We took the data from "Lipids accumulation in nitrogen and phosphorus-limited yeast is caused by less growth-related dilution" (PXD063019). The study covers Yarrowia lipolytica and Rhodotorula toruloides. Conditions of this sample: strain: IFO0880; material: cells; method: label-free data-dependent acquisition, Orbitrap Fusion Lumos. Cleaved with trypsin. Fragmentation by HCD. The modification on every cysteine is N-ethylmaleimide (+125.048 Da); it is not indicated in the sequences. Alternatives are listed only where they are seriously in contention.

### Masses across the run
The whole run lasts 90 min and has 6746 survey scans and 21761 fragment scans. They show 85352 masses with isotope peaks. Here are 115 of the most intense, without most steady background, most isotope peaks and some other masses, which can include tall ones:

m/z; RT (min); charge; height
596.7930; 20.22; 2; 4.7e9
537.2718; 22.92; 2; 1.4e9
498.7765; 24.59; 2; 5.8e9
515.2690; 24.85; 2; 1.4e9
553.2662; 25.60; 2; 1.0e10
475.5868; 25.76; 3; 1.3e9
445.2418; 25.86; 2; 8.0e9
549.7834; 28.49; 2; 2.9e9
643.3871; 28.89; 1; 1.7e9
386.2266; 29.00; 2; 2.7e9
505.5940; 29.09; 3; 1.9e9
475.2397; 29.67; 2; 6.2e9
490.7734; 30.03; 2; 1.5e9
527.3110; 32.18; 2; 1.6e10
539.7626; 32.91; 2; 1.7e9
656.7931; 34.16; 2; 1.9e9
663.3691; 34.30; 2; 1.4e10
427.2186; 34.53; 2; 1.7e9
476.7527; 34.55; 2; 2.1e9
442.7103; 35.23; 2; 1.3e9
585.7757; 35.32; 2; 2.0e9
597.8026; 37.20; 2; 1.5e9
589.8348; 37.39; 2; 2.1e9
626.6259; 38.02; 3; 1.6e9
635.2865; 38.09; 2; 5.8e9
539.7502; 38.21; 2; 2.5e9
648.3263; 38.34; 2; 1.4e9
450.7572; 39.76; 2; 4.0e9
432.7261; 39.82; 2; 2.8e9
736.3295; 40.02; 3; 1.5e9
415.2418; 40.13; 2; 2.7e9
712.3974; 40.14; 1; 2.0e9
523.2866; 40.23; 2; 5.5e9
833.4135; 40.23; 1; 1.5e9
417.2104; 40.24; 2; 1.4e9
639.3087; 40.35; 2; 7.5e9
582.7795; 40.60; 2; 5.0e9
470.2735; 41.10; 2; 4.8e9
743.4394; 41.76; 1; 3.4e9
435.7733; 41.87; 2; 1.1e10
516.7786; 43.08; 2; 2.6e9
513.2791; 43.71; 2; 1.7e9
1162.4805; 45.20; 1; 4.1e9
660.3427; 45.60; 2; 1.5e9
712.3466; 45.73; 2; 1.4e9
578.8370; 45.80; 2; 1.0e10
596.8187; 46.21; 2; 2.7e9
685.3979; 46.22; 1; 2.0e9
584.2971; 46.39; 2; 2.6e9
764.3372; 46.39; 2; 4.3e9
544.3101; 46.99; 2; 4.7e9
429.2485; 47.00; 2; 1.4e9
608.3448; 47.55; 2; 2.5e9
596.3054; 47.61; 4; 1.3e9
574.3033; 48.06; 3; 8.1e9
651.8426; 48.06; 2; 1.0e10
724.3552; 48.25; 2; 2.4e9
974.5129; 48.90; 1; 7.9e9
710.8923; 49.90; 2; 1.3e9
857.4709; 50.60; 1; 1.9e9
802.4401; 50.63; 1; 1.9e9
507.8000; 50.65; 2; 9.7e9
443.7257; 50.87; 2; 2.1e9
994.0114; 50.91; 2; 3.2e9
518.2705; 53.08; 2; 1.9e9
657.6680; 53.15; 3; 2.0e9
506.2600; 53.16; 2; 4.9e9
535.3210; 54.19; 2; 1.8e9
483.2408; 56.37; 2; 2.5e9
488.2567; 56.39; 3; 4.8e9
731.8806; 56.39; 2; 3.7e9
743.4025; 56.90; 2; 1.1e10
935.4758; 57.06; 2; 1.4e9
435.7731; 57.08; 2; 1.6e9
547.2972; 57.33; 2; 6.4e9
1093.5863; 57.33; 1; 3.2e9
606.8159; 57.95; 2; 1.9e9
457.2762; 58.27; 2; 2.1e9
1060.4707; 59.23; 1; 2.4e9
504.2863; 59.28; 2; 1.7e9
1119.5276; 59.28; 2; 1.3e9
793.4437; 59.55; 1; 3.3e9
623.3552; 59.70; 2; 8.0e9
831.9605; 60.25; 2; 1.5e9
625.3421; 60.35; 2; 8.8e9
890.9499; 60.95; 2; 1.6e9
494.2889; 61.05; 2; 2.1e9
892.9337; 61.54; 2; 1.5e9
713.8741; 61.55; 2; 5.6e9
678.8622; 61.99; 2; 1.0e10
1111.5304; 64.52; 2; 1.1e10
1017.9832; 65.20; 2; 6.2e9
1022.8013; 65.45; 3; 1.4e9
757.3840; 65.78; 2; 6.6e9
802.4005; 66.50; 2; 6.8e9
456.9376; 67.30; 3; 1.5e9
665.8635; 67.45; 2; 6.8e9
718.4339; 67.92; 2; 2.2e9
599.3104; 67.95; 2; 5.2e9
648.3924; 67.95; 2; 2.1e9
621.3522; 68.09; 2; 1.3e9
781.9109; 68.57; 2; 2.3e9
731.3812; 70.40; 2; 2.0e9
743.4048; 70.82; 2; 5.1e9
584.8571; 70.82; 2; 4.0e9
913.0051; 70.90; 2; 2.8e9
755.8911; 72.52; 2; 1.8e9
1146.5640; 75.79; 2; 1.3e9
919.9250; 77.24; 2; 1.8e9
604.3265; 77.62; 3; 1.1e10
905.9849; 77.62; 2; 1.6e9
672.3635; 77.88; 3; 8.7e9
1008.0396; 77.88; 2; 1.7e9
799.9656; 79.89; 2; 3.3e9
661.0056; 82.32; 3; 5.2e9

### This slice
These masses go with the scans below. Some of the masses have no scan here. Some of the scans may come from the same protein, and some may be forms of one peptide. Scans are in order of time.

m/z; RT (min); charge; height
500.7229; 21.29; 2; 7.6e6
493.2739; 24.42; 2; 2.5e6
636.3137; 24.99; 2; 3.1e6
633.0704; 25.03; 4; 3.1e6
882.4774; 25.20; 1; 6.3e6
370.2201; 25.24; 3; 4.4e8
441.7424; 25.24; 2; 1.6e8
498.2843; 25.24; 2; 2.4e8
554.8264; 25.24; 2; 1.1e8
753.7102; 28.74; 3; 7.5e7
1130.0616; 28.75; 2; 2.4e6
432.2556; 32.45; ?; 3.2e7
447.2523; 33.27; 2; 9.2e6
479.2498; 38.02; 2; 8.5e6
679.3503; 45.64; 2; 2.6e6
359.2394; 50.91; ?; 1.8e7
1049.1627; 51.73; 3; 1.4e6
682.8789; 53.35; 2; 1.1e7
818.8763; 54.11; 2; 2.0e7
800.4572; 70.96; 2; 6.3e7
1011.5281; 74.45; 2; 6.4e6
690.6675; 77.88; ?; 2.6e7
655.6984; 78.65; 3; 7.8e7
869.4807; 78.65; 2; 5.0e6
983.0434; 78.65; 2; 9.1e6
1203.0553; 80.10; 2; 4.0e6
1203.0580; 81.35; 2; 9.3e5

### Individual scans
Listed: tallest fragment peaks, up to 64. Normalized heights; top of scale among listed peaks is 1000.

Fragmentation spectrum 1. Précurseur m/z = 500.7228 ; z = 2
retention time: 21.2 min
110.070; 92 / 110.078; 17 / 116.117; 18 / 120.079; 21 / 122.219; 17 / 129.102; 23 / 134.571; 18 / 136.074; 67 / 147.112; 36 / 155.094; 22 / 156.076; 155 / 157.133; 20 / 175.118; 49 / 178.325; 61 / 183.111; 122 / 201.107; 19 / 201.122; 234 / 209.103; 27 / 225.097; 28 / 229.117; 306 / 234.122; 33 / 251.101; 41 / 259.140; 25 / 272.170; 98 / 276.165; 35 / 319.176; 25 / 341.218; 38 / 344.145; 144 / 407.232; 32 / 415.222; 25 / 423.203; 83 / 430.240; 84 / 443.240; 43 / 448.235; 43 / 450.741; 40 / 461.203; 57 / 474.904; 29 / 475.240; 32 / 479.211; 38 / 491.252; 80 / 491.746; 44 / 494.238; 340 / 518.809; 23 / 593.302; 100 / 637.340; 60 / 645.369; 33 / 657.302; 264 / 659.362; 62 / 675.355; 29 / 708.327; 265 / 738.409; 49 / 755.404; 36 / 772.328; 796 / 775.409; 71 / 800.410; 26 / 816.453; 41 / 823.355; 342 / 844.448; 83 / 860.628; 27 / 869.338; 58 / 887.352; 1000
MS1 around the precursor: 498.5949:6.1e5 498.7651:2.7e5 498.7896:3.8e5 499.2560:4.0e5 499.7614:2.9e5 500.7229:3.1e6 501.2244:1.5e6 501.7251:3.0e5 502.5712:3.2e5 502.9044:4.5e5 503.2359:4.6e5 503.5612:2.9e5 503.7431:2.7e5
Matched peaks:
immonium Y	136.074
y1	175.118
a2	201.122
b2	229.117
y2-17	259.140
y2	276.165
b3	344.145
y3	423.203
y4-64	430.240
y4	494.238
y5-64	593.302
y5	657.302
y6-64	708.327
y6	772.328
y7-64	823.355
y7-18	869.338
y7	887.352
Best candidate: IDDYAM[+15.9949]TR, 0.99

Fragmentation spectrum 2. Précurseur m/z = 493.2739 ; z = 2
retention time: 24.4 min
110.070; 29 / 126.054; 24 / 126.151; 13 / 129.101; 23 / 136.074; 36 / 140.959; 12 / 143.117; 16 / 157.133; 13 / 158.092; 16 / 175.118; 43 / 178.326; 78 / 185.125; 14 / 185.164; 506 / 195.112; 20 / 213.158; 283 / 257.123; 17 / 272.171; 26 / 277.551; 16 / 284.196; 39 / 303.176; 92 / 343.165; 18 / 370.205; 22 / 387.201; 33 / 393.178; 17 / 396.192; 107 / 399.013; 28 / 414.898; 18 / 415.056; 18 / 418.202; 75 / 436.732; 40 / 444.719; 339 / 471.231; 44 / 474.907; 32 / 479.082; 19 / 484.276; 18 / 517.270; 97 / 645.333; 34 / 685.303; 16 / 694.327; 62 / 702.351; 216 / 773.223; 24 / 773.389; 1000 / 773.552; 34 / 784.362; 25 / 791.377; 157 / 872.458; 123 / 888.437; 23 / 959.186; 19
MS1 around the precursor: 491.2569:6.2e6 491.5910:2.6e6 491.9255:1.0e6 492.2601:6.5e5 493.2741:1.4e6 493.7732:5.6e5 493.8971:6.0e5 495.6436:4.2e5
Matched peaks:
y1-17	158.092
y1	175.118
a2	185.164
b2	213.158
int. AGQ	257.123
b3	284.196
y3	303.176
y7-17(2+)	343.165
y8(2+)	387.201
y4	418.202
y9(2+)	436.732
p-18(2+)	484.276
y5	517.270
y6	645.333
y7	702.351
y8	773.389
y9	872.458
Best candidate: IVAGQVDAGR, 0.99

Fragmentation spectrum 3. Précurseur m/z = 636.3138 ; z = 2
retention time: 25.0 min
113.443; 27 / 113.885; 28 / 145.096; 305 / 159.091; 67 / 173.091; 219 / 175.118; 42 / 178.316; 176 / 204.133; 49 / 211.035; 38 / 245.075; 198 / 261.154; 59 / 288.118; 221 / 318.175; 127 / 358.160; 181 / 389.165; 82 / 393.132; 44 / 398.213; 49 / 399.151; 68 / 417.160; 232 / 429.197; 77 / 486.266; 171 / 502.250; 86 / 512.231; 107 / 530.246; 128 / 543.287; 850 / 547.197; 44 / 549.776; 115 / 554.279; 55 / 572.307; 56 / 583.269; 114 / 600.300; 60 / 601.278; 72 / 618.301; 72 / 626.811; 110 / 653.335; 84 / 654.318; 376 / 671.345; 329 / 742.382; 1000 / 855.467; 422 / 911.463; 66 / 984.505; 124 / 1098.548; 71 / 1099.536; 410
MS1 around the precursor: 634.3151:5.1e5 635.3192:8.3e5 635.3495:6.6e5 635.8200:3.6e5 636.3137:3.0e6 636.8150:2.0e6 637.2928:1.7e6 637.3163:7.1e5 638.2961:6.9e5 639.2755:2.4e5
Matched peaks:
a2	145.096
b2	173.091
y2	204.133
int. DE	245.075
y3	261.154
b3	288.118
y4	318.175
int. DEL	358.160
a4	389.165
b4-18	399.151
b4	417.160
int. ADEL	429.197
y6	486.266
a5	502.250
b5-18	512.231
b5	530.246
y7	543.287
b6-18	583.269
b6	601.278
y8-17	654.318
y8	671.345
y9	742.382
y10	855.467
y11	984.505
y12	1099.536
Best candidate: TADELAQGPAGGGK, 0.99

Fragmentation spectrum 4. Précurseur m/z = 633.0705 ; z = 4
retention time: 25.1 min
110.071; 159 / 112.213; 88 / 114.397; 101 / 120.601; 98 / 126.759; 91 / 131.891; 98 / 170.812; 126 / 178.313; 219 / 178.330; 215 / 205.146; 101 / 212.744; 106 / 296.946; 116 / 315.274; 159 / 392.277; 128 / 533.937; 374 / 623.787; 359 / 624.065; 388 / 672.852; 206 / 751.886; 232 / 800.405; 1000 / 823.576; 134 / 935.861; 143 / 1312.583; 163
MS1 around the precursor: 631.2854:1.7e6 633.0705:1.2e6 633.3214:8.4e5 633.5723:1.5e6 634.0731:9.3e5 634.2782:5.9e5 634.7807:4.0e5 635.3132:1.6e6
Matched peaks:
y15(3+)	533.937
y12(2+)	672.852
y14(2+)	751.886
y15(2+)	800.405
Best candidate: NRTTSPATTPSASTQRPTSPVESR, 0.60

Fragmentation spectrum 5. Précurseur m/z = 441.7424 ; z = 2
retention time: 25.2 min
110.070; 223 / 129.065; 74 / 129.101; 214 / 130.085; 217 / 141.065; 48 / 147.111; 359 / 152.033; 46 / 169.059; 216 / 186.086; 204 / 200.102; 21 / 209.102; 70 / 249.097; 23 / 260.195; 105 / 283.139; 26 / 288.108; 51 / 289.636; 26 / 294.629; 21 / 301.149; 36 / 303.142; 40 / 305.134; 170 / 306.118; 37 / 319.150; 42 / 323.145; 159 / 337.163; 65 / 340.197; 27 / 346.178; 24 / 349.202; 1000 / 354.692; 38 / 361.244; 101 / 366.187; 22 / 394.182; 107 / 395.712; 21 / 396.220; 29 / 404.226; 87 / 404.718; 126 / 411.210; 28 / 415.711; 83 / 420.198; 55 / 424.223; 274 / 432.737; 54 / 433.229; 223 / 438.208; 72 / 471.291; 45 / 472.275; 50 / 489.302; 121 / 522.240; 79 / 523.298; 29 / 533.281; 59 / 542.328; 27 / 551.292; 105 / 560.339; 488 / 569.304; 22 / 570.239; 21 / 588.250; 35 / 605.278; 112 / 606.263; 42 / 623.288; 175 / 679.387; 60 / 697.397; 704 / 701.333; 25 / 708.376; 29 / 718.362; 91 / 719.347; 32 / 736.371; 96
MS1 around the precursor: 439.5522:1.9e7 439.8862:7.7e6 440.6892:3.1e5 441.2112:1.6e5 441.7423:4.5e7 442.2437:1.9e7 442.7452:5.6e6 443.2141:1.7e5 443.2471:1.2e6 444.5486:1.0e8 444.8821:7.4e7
Matched peaks:
immonium H	110.070
y1-18	129.101
y1-17	130.085
y1	147.111
b2-17	169.059
b2	186.086
int. AQ	200.102
int. HA	209.102
y2	260.195
int. AQT-18	283.139
int. AQT	301.149
b6-18(2+)	303.142
b3-18	305.134
b3-17	306.118
b3	323.145
int. QHA	337.163
y6-18(2+)	340.197
y6(2+)	349.202
y3	361.244
a4	366.187
b4	394.182
y7-18(2+)	404.226
y7-17(2+)	404.718
p-18(2+)	432.737
p-17(2+)	433.229
int. HAQT	438.208
y4-18	471.291
y4-17	472.275
y4	489.302
b5	522.240
y5-18	542.328
y5	560.339
b6-18	605.278
b6-17	606.263
b6	623.288
y6-18	679.387
y6	697.397
a7	708.376
b7-18	718.362
b7-17	719.347
b7	736.371
Best candidate: GQHAQTLK, 0.99

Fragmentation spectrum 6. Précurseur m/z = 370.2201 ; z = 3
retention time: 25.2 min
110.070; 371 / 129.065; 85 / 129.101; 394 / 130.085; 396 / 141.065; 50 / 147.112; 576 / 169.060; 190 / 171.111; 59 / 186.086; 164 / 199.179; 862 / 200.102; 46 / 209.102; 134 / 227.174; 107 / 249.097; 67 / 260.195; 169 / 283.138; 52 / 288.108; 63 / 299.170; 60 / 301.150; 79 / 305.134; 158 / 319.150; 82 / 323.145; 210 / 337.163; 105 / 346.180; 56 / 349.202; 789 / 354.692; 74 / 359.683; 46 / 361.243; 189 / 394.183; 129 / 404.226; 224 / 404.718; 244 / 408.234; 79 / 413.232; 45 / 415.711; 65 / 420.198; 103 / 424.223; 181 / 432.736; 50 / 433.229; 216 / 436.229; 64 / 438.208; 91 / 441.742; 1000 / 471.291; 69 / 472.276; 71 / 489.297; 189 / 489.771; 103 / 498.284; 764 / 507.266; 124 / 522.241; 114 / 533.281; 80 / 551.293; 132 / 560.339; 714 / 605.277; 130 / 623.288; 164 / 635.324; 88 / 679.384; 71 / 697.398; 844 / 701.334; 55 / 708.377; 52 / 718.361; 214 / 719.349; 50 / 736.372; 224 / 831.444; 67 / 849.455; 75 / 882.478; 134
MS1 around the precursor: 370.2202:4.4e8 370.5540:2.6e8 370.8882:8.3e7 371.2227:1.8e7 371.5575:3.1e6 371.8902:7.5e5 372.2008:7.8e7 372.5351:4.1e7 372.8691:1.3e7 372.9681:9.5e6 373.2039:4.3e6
Relative to scan 5, the neutral mass is about 226.17 Da heavier. The two peak together, so the shorter may have broken off the longer in the ion source. The peaks in common include scan 5's y1, y2, y3, y4, y5, y6 and y6(2+). Moved by the same mass: scan 5's b6 to 849.455 (b8 here).
Matched peaks:
immonium H	110.070
y1-18	129.101
y1-17	130.085
y1	147.112
int. LG	171.111
int. GQ	186.086
a2	199.179
int. AQ	200.102
int. HA	209.102
b2	227.174
y2	260.195
int. AQT-18	283.138
int. LGQ	299.170
int. AQT	301.150
int. GQH	323.145
int. QHA	337.163
y6(2+)	349.202
y3	361.243
int. GQHA	394.183
y7-18(2+)	404.226
y7-17(2+)	404.718
y7(2+)	413.232
y8-18(2+)	432.736
y8-17(2+)	433.229
int. LGQH	436.229
int. HAQT	438.208
y8(2+)	441.742
y4-18	471.291
y4-17	472.276
y4	489.297
y9-17(2+)	489.771
y9(2+)	498.284
y5	560.339
y6-18	679.384
y6	697.398
b8-18	831.444
b8	849.455
y8	882.478
Best candidate: LLGQHAQTLK, 0.99

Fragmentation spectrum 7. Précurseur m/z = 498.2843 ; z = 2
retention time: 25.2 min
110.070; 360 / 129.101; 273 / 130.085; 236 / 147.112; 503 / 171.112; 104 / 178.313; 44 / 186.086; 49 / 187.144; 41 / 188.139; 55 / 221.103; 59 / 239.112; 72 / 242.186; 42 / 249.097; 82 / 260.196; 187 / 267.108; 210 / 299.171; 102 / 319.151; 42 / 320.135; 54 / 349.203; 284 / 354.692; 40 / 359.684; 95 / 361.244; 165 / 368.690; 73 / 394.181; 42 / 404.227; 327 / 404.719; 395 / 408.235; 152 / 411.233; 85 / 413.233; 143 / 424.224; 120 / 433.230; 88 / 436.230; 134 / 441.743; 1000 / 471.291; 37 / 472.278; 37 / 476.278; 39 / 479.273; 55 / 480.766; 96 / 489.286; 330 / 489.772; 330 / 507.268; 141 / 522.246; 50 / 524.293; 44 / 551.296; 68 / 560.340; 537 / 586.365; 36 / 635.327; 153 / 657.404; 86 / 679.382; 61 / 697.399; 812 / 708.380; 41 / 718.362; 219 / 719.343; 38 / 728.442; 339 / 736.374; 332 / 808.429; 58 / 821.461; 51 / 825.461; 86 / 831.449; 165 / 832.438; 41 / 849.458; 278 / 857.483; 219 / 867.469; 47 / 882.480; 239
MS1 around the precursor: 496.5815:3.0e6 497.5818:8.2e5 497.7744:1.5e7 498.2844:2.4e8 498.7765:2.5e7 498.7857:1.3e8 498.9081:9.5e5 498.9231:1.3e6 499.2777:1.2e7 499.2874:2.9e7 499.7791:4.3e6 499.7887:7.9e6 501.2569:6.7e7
Relative to scan 5, this peptide measures about 113.08 Da heavier. The two peak together, so the shorter may have broken off the longer in the ion source. The peaks in common include that scan's y1, y2, y3, y5, y6 and y6(2+). Shifted by that mass: scan 5's b2 to 299.171 (b3 here), b3 to 436.230 (b4 here), b4 to 507.268 (b5 here), b5 to 635.327 (b6 here), b6 to 736.374 (b7 here).
Matched peaks:
immonium H	110.070
y1-18	129.101
y1-17	130.085
y1	147.112
b2	171.112
int. GQ	186.086
y2-18	242.186
y2	260.196
b3	299.171
y6(2+)	349.203
b7-18(2+)	359.684
y3	361.244
b7(2+)	368.690
int. GQHA	394.181
y7-18(2+)	404.227
y7-17(2+)	404.719
a4	408.235
y7(2+)	413.233
y8-17(2+)	433.230
b4	436.230
y8(2+)	441.743
y4-18	471.291
y4-17	472.278
a5	479.273
p-17(2+)	489.772
b5	507.268
y5	560.340
b6	635.327
y6-18	679.382
y6	697.399
a7	708.380
b7-18	718.362
b7-17	719.343
b7	736.374
y7-17	808.429
a8	821.461
y7	825.461
b8-18	831.449
b8-17	832.438
b8	849.458
y8	882.480
Best candidate: LGQHAQTLK, 0.99

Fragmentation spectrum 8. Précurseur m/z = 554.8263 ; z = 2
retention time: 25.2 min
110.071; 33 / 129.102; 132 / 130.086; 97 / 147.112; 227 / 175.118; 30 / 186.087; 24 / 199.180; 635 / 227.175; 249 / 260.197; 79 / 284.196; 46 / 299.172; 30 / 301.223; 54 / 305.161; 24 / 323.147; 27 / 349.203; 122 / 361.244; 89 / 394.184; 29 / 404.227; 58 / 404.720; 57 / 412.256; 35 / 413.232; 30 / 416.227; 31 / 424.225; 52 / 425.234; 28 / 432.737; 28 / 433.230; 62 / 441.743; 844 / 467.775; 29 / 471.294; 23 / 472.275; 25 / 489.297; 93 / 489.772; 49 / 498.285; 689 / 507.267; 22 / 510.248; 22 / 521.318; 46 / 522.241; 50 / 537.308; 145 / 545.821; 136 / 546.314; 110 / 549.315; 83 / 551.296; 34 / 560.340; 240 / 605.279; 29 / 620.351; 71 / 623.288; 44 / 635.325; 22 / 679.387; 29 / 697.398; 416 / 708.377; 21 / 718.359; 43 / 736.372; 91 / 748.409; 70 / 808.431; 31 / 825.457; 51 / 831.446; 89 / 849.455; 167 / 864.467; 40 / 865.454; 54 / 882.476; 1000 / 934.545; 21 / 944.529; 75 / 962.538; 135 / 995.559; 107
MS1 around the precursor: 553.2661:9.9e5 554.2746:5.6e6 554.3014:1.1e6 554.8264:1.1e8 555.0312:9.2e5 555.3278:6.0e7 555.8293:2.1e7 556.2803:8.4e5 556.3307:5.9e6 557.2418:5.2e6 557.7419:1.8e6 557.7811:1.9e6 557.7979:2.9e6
The same neutral mass as scan 6, at another charge and at about the same time. The peaks in common include scan 6's y4, y5, y6, y6(2+), y7(2+), y8, y8(2+) and y9(2+).
Matched peaks:
immonium H	110.071
y1-18	129.102
y1-17	130.086
y1	147.112
int. GQ	186.087
a2	199.180
b2	227.175
y2	260.197
b3	284.196
int. LGQ	299.172
int. GQH	323.147
y6(2+)	349.203
y3	361.244
int. GQHA	394.184
y7-18(2+)	404.227
y7-17(2+)	404.720
b4	412.256
y7(2+)	413.232
b8-18(2+)	416.227
b8(2+)	425.234
y8-18(2+)	432.737
y8-17(2+)	433.230
y8(2+)	441.743
y4-18	471.294
y4-17	472.275
y4	489.297
y9-17(2+)	489.772
y9(2+)	498.285
a5	521.318
p-18(2+)	545.821
p-17(2+)	546.314
b5	549.315
y5	560.340
b6	620.351
y6-18	679.387
y6	697.398
b7	748.409
y7-17	808.431
y7	825.457
b8-18	831.446
b8	849.455
y8-18	864.467
y8-17	865.454
y8	882.476
a9	934.545
b9-18	944.529
b9	962.538
y9	995.559
Best candidate: LLGQHAQTLK, 0.99

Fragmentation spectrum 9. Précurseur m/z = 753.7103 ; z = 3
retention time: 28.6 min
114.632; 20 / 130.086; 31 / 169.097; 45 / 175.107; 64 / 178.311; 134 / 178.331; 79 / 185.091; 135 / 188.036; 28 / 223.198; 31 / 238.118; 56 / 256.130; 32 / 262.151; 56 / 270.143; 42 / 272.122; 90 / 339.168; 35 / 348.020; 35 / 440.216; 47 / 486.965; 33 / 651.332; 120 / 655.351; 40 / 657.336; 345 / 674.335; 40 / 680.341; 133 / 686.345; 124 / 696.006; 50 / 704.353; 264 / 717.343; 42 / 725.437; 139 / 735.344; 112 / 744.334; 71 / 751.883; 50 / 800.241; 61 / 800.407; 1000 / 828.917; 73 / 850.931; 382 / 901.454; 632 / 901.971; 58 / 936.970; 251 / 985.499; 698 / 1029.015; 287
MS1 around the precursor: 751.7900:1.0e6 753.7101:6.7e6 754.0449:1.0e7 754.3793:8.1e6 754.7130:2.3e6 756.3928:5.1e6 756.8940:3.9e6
Matched peaks:
int. PA	169.097
a2	175.107
b2-18	185.091
int. SPA-18	238.118
int. SPA	256.130
y2	262.151
int. PAT	270.143
b3-18	272.122
b5-18	440.216
y19(3+)	657.336
y20(3+)	686.345
y14(2+)	751.883
y15(2+)	800.407
y16(2+)	850.931
y17(2+)	901.454
y18(2+)	936.970
y19(2+)	985.499
y20(2+)	1029.015
Best candidate: TTSPATTPSASTQRPTSPVESR, 0.90

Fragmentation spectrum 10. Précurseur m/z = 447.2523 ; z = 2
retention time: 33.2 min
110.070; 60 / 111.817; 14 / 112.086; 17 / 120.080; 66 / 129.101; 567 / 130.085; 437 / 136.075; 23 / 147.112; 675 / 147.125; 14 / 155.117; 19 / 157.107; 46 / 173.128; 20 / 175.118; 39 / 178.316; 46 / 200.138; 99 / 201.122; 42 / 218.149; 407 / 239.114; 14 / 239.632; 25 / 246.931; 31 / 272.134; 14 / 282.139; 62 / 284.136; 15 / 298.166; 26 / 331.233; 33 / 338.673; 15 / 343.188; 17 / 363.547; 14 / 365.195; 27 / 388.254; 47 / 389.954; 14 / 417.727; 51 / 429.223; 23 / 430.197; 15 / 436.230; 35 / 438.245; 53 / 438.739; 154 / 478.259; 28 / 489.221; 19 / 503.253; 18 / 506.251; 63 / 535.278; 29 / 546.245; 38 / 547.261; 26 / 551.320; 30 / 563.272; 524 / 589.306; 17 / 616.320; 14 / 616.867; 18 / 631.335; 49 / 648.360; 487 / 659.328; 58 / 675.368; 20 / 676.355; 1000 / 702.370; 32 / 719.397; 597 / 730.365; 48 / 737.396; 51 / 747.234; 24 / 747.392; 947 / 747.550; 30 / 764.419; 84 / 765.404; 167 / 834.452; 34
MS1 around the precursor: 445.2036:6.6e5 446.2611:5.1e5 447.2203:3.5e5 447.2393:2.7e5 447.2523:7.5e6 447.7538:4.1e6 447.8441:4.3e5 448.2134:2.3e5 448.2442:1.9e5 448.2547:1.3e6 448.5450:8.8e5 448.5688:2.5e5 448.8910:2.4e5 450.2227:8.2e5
Matched peaks:
immonium R-17	112.086
y1-18	129.101
y1-17	130.085
immonium Y	136.075
y1	147.112
y2-18	200.138
y2-17	201.122
y2	218.149
b4(2+)	282.139
y3	331.233
b2	343.188
b6-18(2+)	365.195
y4	388.254
p-18(2+)	438.245
p-17(2+)	438.739
a3	478.259
b3-17	489.221
b3	506.251
a4	535.278
b4-17	546.245
y5	551.320
b4	563.272
a5	648.360
b5-17	659.328
b5	676.355
a6	719.397
b6-17	730.365
y6	737.396
b6	747.392
Best candidate: RWYGLAK, 0.99

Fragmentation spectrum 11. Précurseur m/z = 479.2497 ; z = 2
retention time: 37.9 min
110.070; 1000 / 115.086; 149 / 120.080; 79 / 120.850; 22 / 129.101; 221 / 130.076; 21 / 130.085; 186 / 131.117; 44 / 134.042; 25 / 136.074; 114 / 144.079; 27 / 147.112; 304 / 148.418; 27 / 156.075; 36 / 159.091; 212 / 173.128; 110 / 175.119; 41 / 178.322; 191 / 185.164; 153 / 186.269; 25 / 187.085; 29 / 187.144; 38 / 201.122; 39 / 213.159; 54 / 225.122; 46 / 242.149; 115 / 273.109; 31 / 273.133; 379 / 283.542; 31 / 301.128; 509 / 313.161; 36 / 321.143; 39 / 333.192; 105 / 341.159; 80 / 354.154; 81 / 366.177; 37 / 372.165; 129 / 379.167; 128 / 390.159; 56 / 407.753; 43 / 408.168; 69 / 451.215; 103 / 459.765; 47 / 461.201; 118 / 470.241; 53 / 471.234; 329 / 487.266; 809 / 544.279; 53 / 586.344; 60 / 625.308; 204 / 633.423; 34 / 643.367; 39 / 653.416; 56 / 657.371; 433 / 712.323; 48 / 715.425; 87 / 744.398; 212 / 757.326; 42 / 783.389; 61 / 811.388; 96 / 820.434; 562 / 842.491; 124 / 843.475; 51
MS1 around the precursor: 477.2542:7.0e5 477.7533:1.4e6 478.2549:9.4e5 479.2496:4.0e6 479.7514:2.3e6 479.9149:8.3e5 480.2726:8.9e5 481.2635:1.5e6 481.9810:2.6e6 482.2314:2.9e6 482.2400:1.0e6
Matched peaks:
immonium H	110.070
y1-18	129.101
y1-17	130.085
immonium Y	136.074
y1	147.112
immonium W	159.091
a2	273.133
b2	301.128
b6(2+)	313.161
y2	333.192
int. PGW	341.159
b3-18	354.154
b3	372.165
p-18(2+)	470.241
b4	471.234
y4	487.266
b6	625.308
y6	657.371
a7	783.389
b7	811.388
y7	820.434
Best candidate: HYAVPGWK, 0.99

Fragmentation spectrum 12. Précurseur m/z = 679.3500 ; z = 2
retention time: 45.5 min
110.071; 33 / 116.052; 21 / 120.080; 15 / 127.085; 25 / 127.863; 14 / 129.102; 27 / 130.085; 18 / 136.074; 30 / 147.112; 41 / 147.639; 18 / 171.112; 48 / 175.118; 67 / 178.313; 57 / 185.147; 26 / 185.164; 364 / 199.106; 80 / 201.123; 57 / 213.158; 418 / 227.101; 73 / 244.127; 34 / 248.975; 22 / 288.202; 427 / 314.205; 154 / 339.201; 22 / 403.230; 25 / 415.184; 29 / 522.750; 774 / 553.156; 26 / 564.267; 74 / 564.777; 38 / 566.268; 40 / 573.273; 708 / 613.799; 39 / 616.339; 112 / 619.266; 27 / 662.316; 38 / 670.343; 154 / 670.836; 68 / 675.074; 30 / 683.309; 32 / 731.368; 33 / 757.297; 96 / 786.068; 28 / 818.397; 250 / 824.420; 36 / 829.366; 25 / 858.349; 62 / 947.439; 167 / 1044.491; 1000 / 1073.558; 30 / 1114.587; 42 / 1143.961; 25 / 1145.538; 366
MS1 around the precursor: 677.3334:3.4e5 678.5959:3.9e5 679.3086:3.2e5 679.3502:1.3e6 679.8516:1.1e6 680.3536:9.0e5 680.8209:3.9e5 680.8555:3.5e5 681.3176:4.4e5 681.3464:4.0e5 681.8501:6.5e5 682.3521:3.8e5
Matched peaks:
int. TP-28	171.112
y1	175.118
a2	185.164
int. TP	199.106
int. VT	201.123
b2	213.158
int. PE	227.101
y2	288.202
b3	314.205
y3	403.230
int. TPES	415.184
y9(2+)	522.750
y10-18(2+)	564.267
y10(2+)	573.273
y11-18(2+)	613.799
y5	616.339
p-18(2+)	670.343
p-17(2+)	670.836
y6	731.368
y7	818.397
y8	947.439
y9	1044.491
y10	1145.538
Best candidate: LVTPESDNVDLR, 0.99

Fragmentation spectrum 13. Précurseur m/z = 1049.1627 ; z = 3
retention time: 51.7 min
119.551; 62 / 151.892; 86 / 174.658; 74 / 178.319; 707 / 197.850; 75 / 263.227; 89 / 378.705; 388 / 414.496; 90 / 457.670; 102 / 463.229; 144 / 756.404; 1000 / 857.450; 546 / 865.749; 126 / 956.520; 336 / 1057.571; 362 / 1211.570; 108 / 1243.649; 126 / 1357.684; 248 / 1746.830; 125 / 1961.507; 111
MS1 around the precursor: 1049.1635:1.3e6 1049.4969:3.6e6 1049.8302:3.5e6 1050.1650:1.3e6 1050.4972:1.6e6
Matched peaks:
y8(2+)	378.705
y5	463.229
y8	756.404
y9	857.450
y10	956.520
y11	1057.571
y12	1243.649
y13	1357.684
Best candidate: LASHNSNETTSSGTGGTSVNWTVTPPVGSGSR, 0.90

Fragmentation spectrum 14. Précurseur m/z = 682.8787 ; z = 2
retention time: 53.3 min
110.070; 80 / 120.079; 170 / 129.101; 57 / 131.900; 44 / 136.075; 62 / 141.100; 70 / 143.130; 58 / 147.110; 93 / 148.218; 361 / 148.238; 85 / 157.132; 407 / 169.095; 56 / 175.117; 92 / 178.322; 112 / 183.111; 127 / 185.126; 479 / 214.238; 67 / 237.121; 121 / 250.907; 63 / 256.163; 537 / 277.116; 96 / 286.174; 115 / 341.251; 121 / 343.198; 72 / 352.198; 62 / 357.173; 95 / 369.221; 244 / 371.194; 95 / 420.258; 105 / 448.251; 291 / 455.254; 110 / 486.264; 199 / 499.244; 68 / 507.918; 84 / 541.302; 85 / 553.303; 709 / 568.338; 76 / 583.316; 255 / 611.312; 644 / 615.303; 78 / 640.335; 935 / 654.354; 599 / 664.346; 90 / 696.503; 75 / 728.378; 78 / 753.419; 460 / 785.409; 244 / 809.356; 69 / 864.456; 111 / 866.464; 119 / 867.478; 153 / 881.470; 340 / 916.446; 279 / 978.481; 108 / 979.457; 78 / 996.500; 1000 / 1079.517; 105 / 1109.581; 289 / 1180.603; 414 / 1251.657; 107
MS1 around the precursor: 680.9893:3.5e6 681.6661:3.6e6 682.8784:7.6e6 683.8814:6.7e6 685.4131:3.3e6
Matched peaks:
a2	157.132
y1	175.117
b2	185.126
b3	256.163
y3-17	352.198
int. IDQ	357.173
y3	369.221
y5	553.303
y6	640.335
y7	753.419
y8	881.470
y9-18	978.481
y9	996.500
y10	1109.581
y12	1251.657
Best candidate: IAAIDQLSPSPPR, 0.99

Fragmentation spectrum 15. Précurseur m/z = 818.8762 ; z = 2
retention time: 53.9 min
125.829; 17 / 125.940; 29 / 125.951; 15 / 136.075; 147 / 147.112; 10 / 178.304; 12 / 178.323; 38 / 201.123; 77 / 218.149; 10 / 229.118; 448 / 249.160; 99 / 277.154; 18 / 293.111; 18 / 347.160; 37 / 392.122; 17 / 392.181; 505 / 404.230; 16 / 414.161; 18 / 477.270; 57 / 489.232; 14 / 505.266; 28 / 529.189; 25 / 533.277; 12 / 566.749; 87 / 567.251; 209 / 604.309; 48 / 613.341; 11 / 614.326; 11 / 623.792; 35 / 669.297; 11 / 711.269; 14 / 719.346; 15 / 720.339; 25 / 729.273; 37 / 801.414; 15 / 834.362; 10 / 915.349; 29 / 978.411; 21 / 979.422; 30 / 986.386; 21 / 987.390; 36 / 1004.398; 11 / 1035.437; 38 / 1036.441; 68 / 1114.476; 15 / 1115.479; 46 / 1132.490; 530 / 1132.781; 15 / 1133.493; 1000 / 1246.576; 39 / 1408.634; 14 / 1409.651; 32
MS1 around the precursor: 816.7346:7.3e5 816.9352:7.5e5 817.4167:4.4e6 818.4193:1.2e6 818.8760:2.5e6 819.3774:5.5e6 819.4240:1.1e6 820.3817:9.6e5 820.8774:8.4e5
Matched peaks:
immonium Y	136.075
y1	147.112
a2	201.123
y2	218.149
b2	229.118
int. YI-28	249.160
int. YI	277.154
int. EY	293.111
b3	392.181
y3	404.230
int. PGGSD	414.161
a4	477.270
b4	505.266
int. PGGSDD	529.189
y4	533.277
y11(2+)	566.749
y5	604.309
y7	834.362
y9	978.411
y10	1035.437
y11-18	1114.476
y11	1132.490
y13	1408.634
Best candidate: VEYIPGGSDDAEWAK, 0.99

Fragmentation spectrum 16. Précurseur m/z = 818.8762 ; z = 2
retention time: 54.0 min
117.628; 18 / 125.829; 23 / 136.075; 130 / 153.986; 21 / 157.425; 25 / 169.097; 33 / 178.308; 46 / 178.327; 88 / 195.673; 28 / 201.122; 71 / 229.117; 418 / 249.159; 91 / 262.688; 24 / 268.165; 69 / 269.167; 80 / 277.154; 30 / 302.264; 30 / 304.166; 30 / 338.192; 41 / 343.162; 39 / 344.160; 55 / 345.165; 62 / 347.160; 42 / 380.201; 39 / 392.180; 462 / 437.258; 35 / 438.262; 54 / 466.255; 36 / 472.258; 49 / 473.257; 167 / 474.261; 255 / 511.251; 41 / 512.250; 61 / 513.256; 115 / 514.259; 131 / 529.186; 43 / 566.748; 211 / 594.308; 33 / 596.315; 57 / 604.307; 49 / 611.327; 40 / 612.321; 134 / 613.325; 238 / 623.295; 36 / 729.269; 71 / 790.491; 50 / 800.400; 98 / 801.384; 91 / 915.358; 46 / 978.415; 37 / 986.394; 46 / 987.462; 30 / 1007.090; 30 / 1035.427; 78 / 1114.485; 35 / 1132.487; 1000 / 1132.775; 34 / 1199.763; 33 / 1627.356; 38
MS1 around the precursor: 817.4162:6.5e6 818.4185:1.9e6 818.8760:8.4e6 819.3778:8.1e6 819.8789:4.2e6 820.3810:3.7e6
The same precursor as scan 15 and at about the same time. Shared peaks include that scan's b2, b3, y5, y9, y10, y11 and y11(2+).
Matched peaks:
immonium Y	136.075
a2	201.122
b2	229.117
int. YI-28	249.159
int. IPG	268.165
int. YI	277.154
b3	392.180
int. PGGSDD	529.186
y11(2+)	566.748
y5	604.307
y12(2+)	623.295
y9	978.415
y10	1035.427
y11-18	1114.485
y11	1132.487
Best candidate: VEYIPGGSDDAEWAK, 0.90

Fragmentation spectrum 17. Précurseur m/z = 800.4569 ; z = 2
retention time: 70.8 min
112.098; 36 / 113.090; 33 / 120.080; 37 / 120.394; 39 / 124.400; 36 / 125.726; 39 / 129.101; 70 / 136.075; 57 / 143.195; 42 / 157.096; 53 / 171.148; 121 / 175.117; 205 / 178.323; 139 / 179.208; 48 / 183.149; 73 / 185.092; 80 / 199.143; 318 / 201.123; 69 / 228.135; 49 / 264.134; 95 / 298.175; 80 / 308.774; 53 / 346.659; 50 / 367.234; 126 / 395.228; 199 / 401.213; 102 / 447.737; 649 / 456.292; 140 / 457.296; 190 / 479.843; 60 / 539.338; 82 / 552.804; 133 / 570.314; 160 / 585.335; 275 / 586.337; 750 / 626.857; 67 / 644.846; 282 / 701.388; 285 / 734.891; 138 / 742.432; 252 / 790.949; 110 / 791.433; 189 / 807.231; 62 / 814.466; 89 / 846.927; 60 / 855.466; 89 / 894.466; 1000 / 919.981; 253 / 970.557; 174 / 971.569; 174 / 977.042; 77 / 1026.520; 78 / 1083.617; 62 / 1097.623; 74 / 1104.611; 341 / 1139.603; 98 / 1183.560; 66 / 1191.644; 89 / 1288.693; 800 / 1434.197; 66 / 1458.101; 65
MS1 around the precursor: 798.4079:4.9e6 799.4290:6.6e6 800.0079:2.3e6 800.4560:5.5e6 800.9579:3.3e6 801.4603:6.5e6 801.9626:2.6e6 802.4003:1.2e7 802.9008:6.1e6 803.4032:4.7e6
Matched peaks:
int. PS-28	157.096
a2	171.148
y1	175.117
int. PS	185.092
b2	199.143
int. LPS	298.175
int. LPSP	395.228
y3	401.213
y8(2+)	447.737
y10(2+)	552.804
y12(2+)	644.846
y13(2+)	701.388
y8	894.466
y10	1104.611
y11	1191.644
y12	1288.693
Best candidate: VVLPSPIPPEGIPER, 0.95

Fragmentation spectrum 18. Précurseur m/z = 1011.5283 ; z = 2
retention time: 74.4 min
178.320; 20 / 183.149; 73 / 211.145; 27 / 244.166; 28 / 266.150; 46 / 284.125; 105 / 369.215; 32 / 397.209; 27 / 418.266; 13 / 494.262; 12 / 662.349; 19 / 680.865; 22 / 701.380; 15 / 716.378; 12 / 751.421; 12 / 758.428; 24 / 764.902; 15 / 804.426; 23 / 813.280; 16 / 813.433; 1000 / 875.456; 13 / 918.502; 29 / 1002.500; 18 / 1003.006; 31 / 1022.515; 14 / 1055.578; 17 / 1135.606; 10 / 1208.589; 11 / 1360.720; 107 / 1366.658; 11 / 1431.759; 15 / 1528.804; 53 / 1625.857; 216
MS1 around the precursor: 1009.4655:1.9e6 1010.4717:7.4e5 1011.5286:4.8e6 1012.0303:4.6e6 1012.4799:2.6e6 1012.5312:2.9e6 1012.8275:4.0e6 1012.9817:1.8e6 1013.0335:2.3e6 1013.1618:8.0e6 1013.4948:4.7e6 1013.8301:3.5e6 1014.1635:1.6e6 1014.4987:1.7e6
Matched peaks:
int. PI-28	183.149
int. PI	211.145
int. PPA	266.150
b3	284.125
a4	369.215
b4	397.209
y4	418.266
b5	494.262
b7	662.349
y13(2+)	680.865
y7	701.380
y14(2+)	716.378
y15(2+)	764.902
y16-18(2+)	804.426
y16(2+)	813.433
y9	875.456
y18(2+)	918.502
p-17(2+)	1003.006
y10	1022.515
y11	1135.606
y13	1360.720
y14	1431.759
y15	1528.804
y16	1625.857
Best candidate: GEPIPPAPQLFSSGPEGTLK, 0.99

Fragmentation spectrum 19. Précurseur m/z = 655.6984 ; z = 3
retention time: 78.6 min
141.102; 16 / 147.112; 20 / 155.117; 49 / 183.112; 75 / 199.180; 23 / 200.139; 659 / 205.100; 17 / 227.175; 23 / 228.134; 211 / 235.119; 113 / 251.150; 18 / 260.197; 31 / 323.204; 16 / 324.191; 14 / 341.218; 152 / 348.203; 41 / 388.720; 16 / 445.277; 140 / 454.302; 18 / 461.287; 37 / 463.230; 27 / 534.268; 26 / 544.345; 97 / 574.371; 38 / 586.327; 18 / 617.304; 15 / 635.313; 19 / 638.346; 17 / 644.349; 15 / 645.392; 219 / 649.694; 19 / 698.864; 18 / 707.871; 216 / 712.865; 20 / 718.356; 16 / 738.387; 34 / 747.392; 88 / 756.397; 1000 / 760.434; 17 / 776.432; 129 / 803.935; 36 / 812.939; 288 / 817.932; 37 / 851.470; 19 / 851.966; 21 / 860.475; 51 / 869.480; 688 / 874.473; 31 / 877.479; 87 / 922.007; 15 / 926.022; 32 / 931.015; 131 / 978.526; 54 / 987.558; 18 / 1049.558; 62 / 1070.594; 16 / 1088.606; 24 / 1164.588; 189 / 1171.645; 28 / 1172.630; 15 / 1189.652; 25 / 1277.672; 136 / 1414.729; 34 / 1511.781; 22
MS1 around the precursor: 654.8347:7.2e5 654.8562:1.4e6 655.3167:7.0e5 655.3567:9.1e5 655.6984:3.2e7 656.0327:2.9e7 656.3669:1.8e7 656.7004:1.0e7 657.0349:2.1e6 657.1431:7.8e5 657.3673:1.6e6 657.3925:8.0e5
Matched peaks:
y1	147.112
int. LL-28	199.180
a2	200.139
int. LL	227.175
b2	228.134
int. PH	235.119
int. HI	251.150
y2	260.197
b3-17	324.191
b3	341.218
int. LPH	348.203
y7(2+)	388.720
y4	445.277
b4	454.302
int. LLPH	461.287
int. PHID	463.230
int. PHIDA	534.268
y5	544.345
b11-18(2+)	586.327
int. PHIDAT	635.313
y6	645.392
p-18(3+)	649.694
y13-18(2+)	698.864
y13(2+)	707.871
y14-18(2+)	747.392
y14(2+)	756.397
y7	776.432
y15-18(2+)	803.935
y15(2+)	812.939
y16-18(2+)	860.475
y16(2+)	869.480
y8	877.479
y17(2+)	926.022
y9	978.526
b9	987.558
y10	1049.558
b10-18	1070.594
b10	1088.606
y11	1164.588
b11-18	1171.645
b11-17	1172.630
b11	1189.652
y12	1277.672
y13	1414.729
y14	1511.781
Best candidate: NLLLPHIDATTMTVGQLK, 0.99

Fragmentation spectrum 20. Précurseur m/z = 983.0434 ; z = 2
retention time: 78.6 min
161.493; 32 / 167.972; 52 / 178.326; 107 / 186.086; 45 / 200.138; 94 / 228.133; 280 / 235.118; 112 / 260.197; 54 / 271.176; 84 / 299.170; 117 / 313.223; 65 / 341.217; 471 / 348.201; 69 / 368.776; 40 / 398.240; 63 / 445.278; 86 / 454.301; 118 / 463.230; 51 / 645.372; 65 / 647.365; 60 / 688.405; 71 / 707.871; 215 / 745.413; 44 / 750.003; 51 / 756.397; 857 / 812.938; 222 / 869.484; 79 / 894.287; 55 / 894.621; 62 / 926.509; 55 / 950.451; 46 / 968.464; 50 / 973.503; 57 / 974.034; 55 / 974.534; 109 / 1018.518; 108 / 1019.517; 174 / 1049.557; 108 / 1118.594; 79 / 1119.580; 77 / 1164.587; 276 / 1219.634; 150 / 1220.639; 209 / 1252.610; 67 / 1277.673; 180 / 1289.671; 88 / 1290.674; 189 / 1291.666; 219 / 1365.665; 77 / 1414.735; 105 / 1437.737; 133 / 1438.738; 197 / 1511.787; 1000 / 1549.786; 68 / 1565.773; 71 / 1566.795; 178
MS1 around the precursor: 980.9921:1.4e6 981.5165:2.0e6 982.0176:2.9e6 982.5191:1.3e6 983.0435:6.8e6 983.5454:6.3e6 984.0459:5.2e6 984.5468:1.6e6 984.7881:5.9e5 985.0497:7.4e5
Same neutral mass as scan 19, in a different charge state and at about the same time. Shared peaks include scan 19's y11, y12, y13, y13(2+), y14, y14(2+), y15(2+) and y16(2+).
Matched peaks:
a2	200.138
b2	228.133
int. PH	235.118
y2	260.197
a3	313.223
b3	341.217
int. LPH	348.201
y4	445.278
b4	454.301
int. PHID	463.230
b6	688.405
y13(2+)	707.871
y14(2+)	756.397
y15(2+)	812.938
y16(2+)	869.484
p-18(2+)	974.034
p-17(2+)	974.534
y10	1049.557
y11	1164.587
y12	1277.673
y13	1414.735
y14	1511.787
Best candidate: NLLLPHIDATTMTVGQLK, 0.99
Further peaks fit a co-eluting peptide: GAGIVQFATVEEAQTAITR, 2+, precursor 981.52. Ions: b3 186.086, b4 299.170, b5 398.240, y9 1018.518, y12 1289.671

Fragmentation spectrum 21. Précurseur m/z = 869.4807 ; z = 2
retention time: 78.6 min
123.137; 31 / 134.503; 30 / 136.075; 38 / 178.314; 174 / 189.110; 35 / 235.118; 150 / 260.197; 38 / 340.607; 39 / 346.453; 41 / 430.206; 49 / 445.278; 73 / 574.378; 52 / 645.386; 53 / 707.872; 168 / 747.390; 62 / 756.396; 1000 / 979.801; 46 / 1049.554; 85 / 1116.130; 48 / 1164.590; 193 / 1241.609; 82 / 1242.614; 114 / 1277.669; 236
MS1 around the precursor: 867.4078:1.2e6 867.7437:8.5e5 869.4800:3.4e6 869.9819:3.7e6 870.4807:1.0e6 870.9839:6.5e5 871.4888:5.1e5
Relative to scan 20, this peptide measures about 227.13 Da lighter. The two peak together, so the shorter may have broken off the longer in the ion source. Recurring here: that scan's y2, y4, y10, y11, y12, y13(2+) and y14(2+).
Matched peaks:
int. PH	235.118
y2	260.197
y4	445.278
b5	574.378
y6	645.386
y13(2+)	707.872
y14-18(2+)	747.390
y14(2+)	756.396
y10	1049.554
y11	1164.590
y12	1277.669
Best candidate: LLPHIDATTMTVGQLK, 0.99

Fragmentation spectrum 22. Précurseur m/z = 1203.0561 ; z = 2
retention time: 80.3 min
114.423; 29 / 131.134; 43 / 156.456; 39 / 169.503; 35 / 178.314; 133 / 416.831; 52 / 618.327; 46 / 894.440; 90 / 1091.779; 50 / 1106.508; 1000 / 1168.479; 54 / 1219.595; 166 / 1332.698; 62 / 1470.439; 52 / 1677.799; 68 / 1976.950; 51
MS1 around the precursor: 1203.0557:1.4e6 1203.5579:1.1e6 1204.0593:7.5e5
Matched peaks:
y5	618.327
y7	894.440
y9	1106.508
y10	1219.595
y11	1332.698
y14	1677.799
y17	1976.950
Best candidate: NAENEGIDETLIPDFEESNLR, 0.90

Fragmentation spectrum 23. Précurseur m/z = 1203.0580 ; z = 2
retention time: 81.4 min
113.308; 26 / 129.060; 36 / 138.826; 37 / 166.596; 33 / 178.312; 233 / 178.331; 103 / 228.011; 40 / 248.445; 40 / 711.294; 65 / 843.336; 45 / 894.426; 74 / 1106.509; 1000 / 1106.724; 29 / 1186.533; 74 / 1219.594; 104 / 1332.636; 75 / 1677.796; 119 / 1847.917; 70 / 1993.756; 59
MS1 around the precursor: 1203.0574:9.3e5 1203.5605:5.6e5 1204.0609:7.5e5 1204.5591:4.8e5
The same precursor as scan 22. The peaks in common include scan 22's y7, y9, y10 and y14.
Matched peaks:
b7-17	711.294
b8	843.336
y7	894.426
y9	1106.509
b11	1186.533
y10	1219.594
y14	1677.796
y16	1847.917
Best candidate: NAENEGIDETLIPDFEESNLR, 0.90

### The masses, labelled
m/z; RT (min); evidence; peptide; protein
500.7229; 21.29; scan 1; IDDYAM[+15.9949]TR; T-complex protein 1 subunit delta (A0A0K3CG38)
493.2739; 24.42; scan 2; IVAGQVDAGR; Ankyrin repeat-containing domain protein (A0A0K3C7N9)
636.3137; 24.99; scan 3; TADELAQGPAGGGK; Ankyrin repeat-containing domain protein (A0A0K3C7N9)
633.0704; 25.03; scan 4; NRTTSPATTPSASTQRPTSPVESR (uncertain); Actin cytoskeleton-regulatory complex protein SLA1 (A0A0K3C6B2), if the peptide is right
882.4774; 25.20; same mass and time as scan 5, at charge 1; GQHAQTLK; T-complex protein 1 subunit delta (A0A0K3CG38)
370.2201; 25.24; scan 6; LLGQHAQTLK; T-complex protein 1 subunit delta (A0A0K3CG38)
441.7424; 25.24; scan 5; GQHAQTLK; T-complex protein 1 subunit delta (A0A0K3CG38)
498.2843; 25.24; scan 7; LGQHAQTLK; T-complex protein 1 subunit delta (A0A0K3CG38)
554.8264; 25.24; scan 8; LLGQHAQTLK; T-complex protein 1 subunit delta (A0A0K3CG38)
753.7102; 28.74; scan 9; TTSPATTPSASTQRPTSPVESR; Actin cytoskeleton-regulatory complex protein SLA1 (A0A0K3C6B2)
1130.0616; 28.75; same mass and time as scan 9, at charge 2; TTSPATTPSASTQRPTSPVESR; Actin cytoskeleton-regulatory complex protein SLA1 (A0A0K3C6B2)
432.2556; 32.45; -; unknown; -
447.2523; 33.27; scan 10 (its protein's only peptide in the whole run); RWYGLAK; DUF7729 domain-containing protein (A0A511KN17) (rests on one peptide)
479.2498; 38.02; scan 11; HYAVPGWK; Putative Molybdopterin cofactor (A0A2T0A4J5)
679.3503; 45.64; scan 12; LVTPESDNVDLR; T-complex protein 1 subunit delta (A0A0K3CG38)
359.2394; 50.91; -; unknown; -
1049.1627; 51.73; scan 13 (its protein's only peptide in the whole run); LASHNSNETTSSGTGGTSVNWTVTPPVGSGSR; histidine kinase (A0A0K3CGS6) (rests on one peptide)
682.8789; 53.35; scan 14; IAAIDQLSPSPPR; Putative Molybdopterin cofactor (A0A2T0A4J5)
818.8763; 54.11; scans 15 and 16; VEYIPGGSDDAEWAK; Actin cytoskeleton-regulatory complex protein SLA1 (A0A0K3C6B2)
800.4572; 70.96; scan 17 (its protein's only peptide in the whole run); VVLPSPIPPEGIPER; Fe2OG dioxygenase domain-containing protein (A0A0K3C8V4) (rests on one peptide)
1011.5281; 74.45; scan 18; GEPIPPAPQLFSSGPEGTLK; Actin cytoskeleton-regulatory complex protein SLA1 (A0A0K3C6B2)
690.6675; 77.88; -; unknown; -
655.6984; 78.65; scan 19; NLLLPHIDATTMTVGQLK; Uncharacterized protein (A0A511KHE7)
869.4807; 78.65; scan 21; LLPHIDATTMTVGQLK; Uncharacterized protein (A0A511KHE7)
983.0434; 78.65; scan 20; NLLLPHIDATTMTVGQLK; Uncharacterized protein (A0A511KHE7)
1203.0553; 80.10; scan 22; NAENEGIDETLIPDFEESNLR; Actin cytoskeleton-regulatory complex protein SLA1 (A0A0K3C6B2)
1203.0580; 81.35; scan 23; NAENEGIDETLIPDFEESNLR; Actin cytoskeleton-regulatory complex protein SLA1 (A0A0K3C6B2)

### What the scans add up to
- Scans 1, 5, 6, 7, 8 and 12: 5 peptides of T-complex protein 1 subunit delta (FGENESH: predicted gene_7.144, A0A0K3CG38). These scans cover residues 193-204, 435-444 and 532-539 of its 539 residues.
- Scans 2 and 3: 2 peptides of Ankyrin repeat-containing domain protein (FGENESH: predicted gene_1.538, A0A0K3C7N9). These scans cover residues 181-190 and 212-225 of its 236 residues.
- Scans 9, 15, 16, 18, 22 and 23: 4 peptides of Actin cytoskeleton-regulatory complex protein SLA1 (FGENESH: predicted gene_2.249, A0A0K3C6B2). These scans cover residues 404-418, 727-747, 811-830 and 862-883 of its 1270 residues. Scan 4 may belong here too.
- Scans 11 and 14: 2 peptides of Putative Molybdopterin cofactor (AAT19DRAFT_15692, A0A2T0A4J5). These scans cover residues 54-66 and 314-321 of its 681 residues.
- Scans 19, 20 and 21: 2 peptides of Uncharacterized protein (Rt10032_c09g3809, A0A511KHE7). These scans cover residues 31-48 of its 134 residues.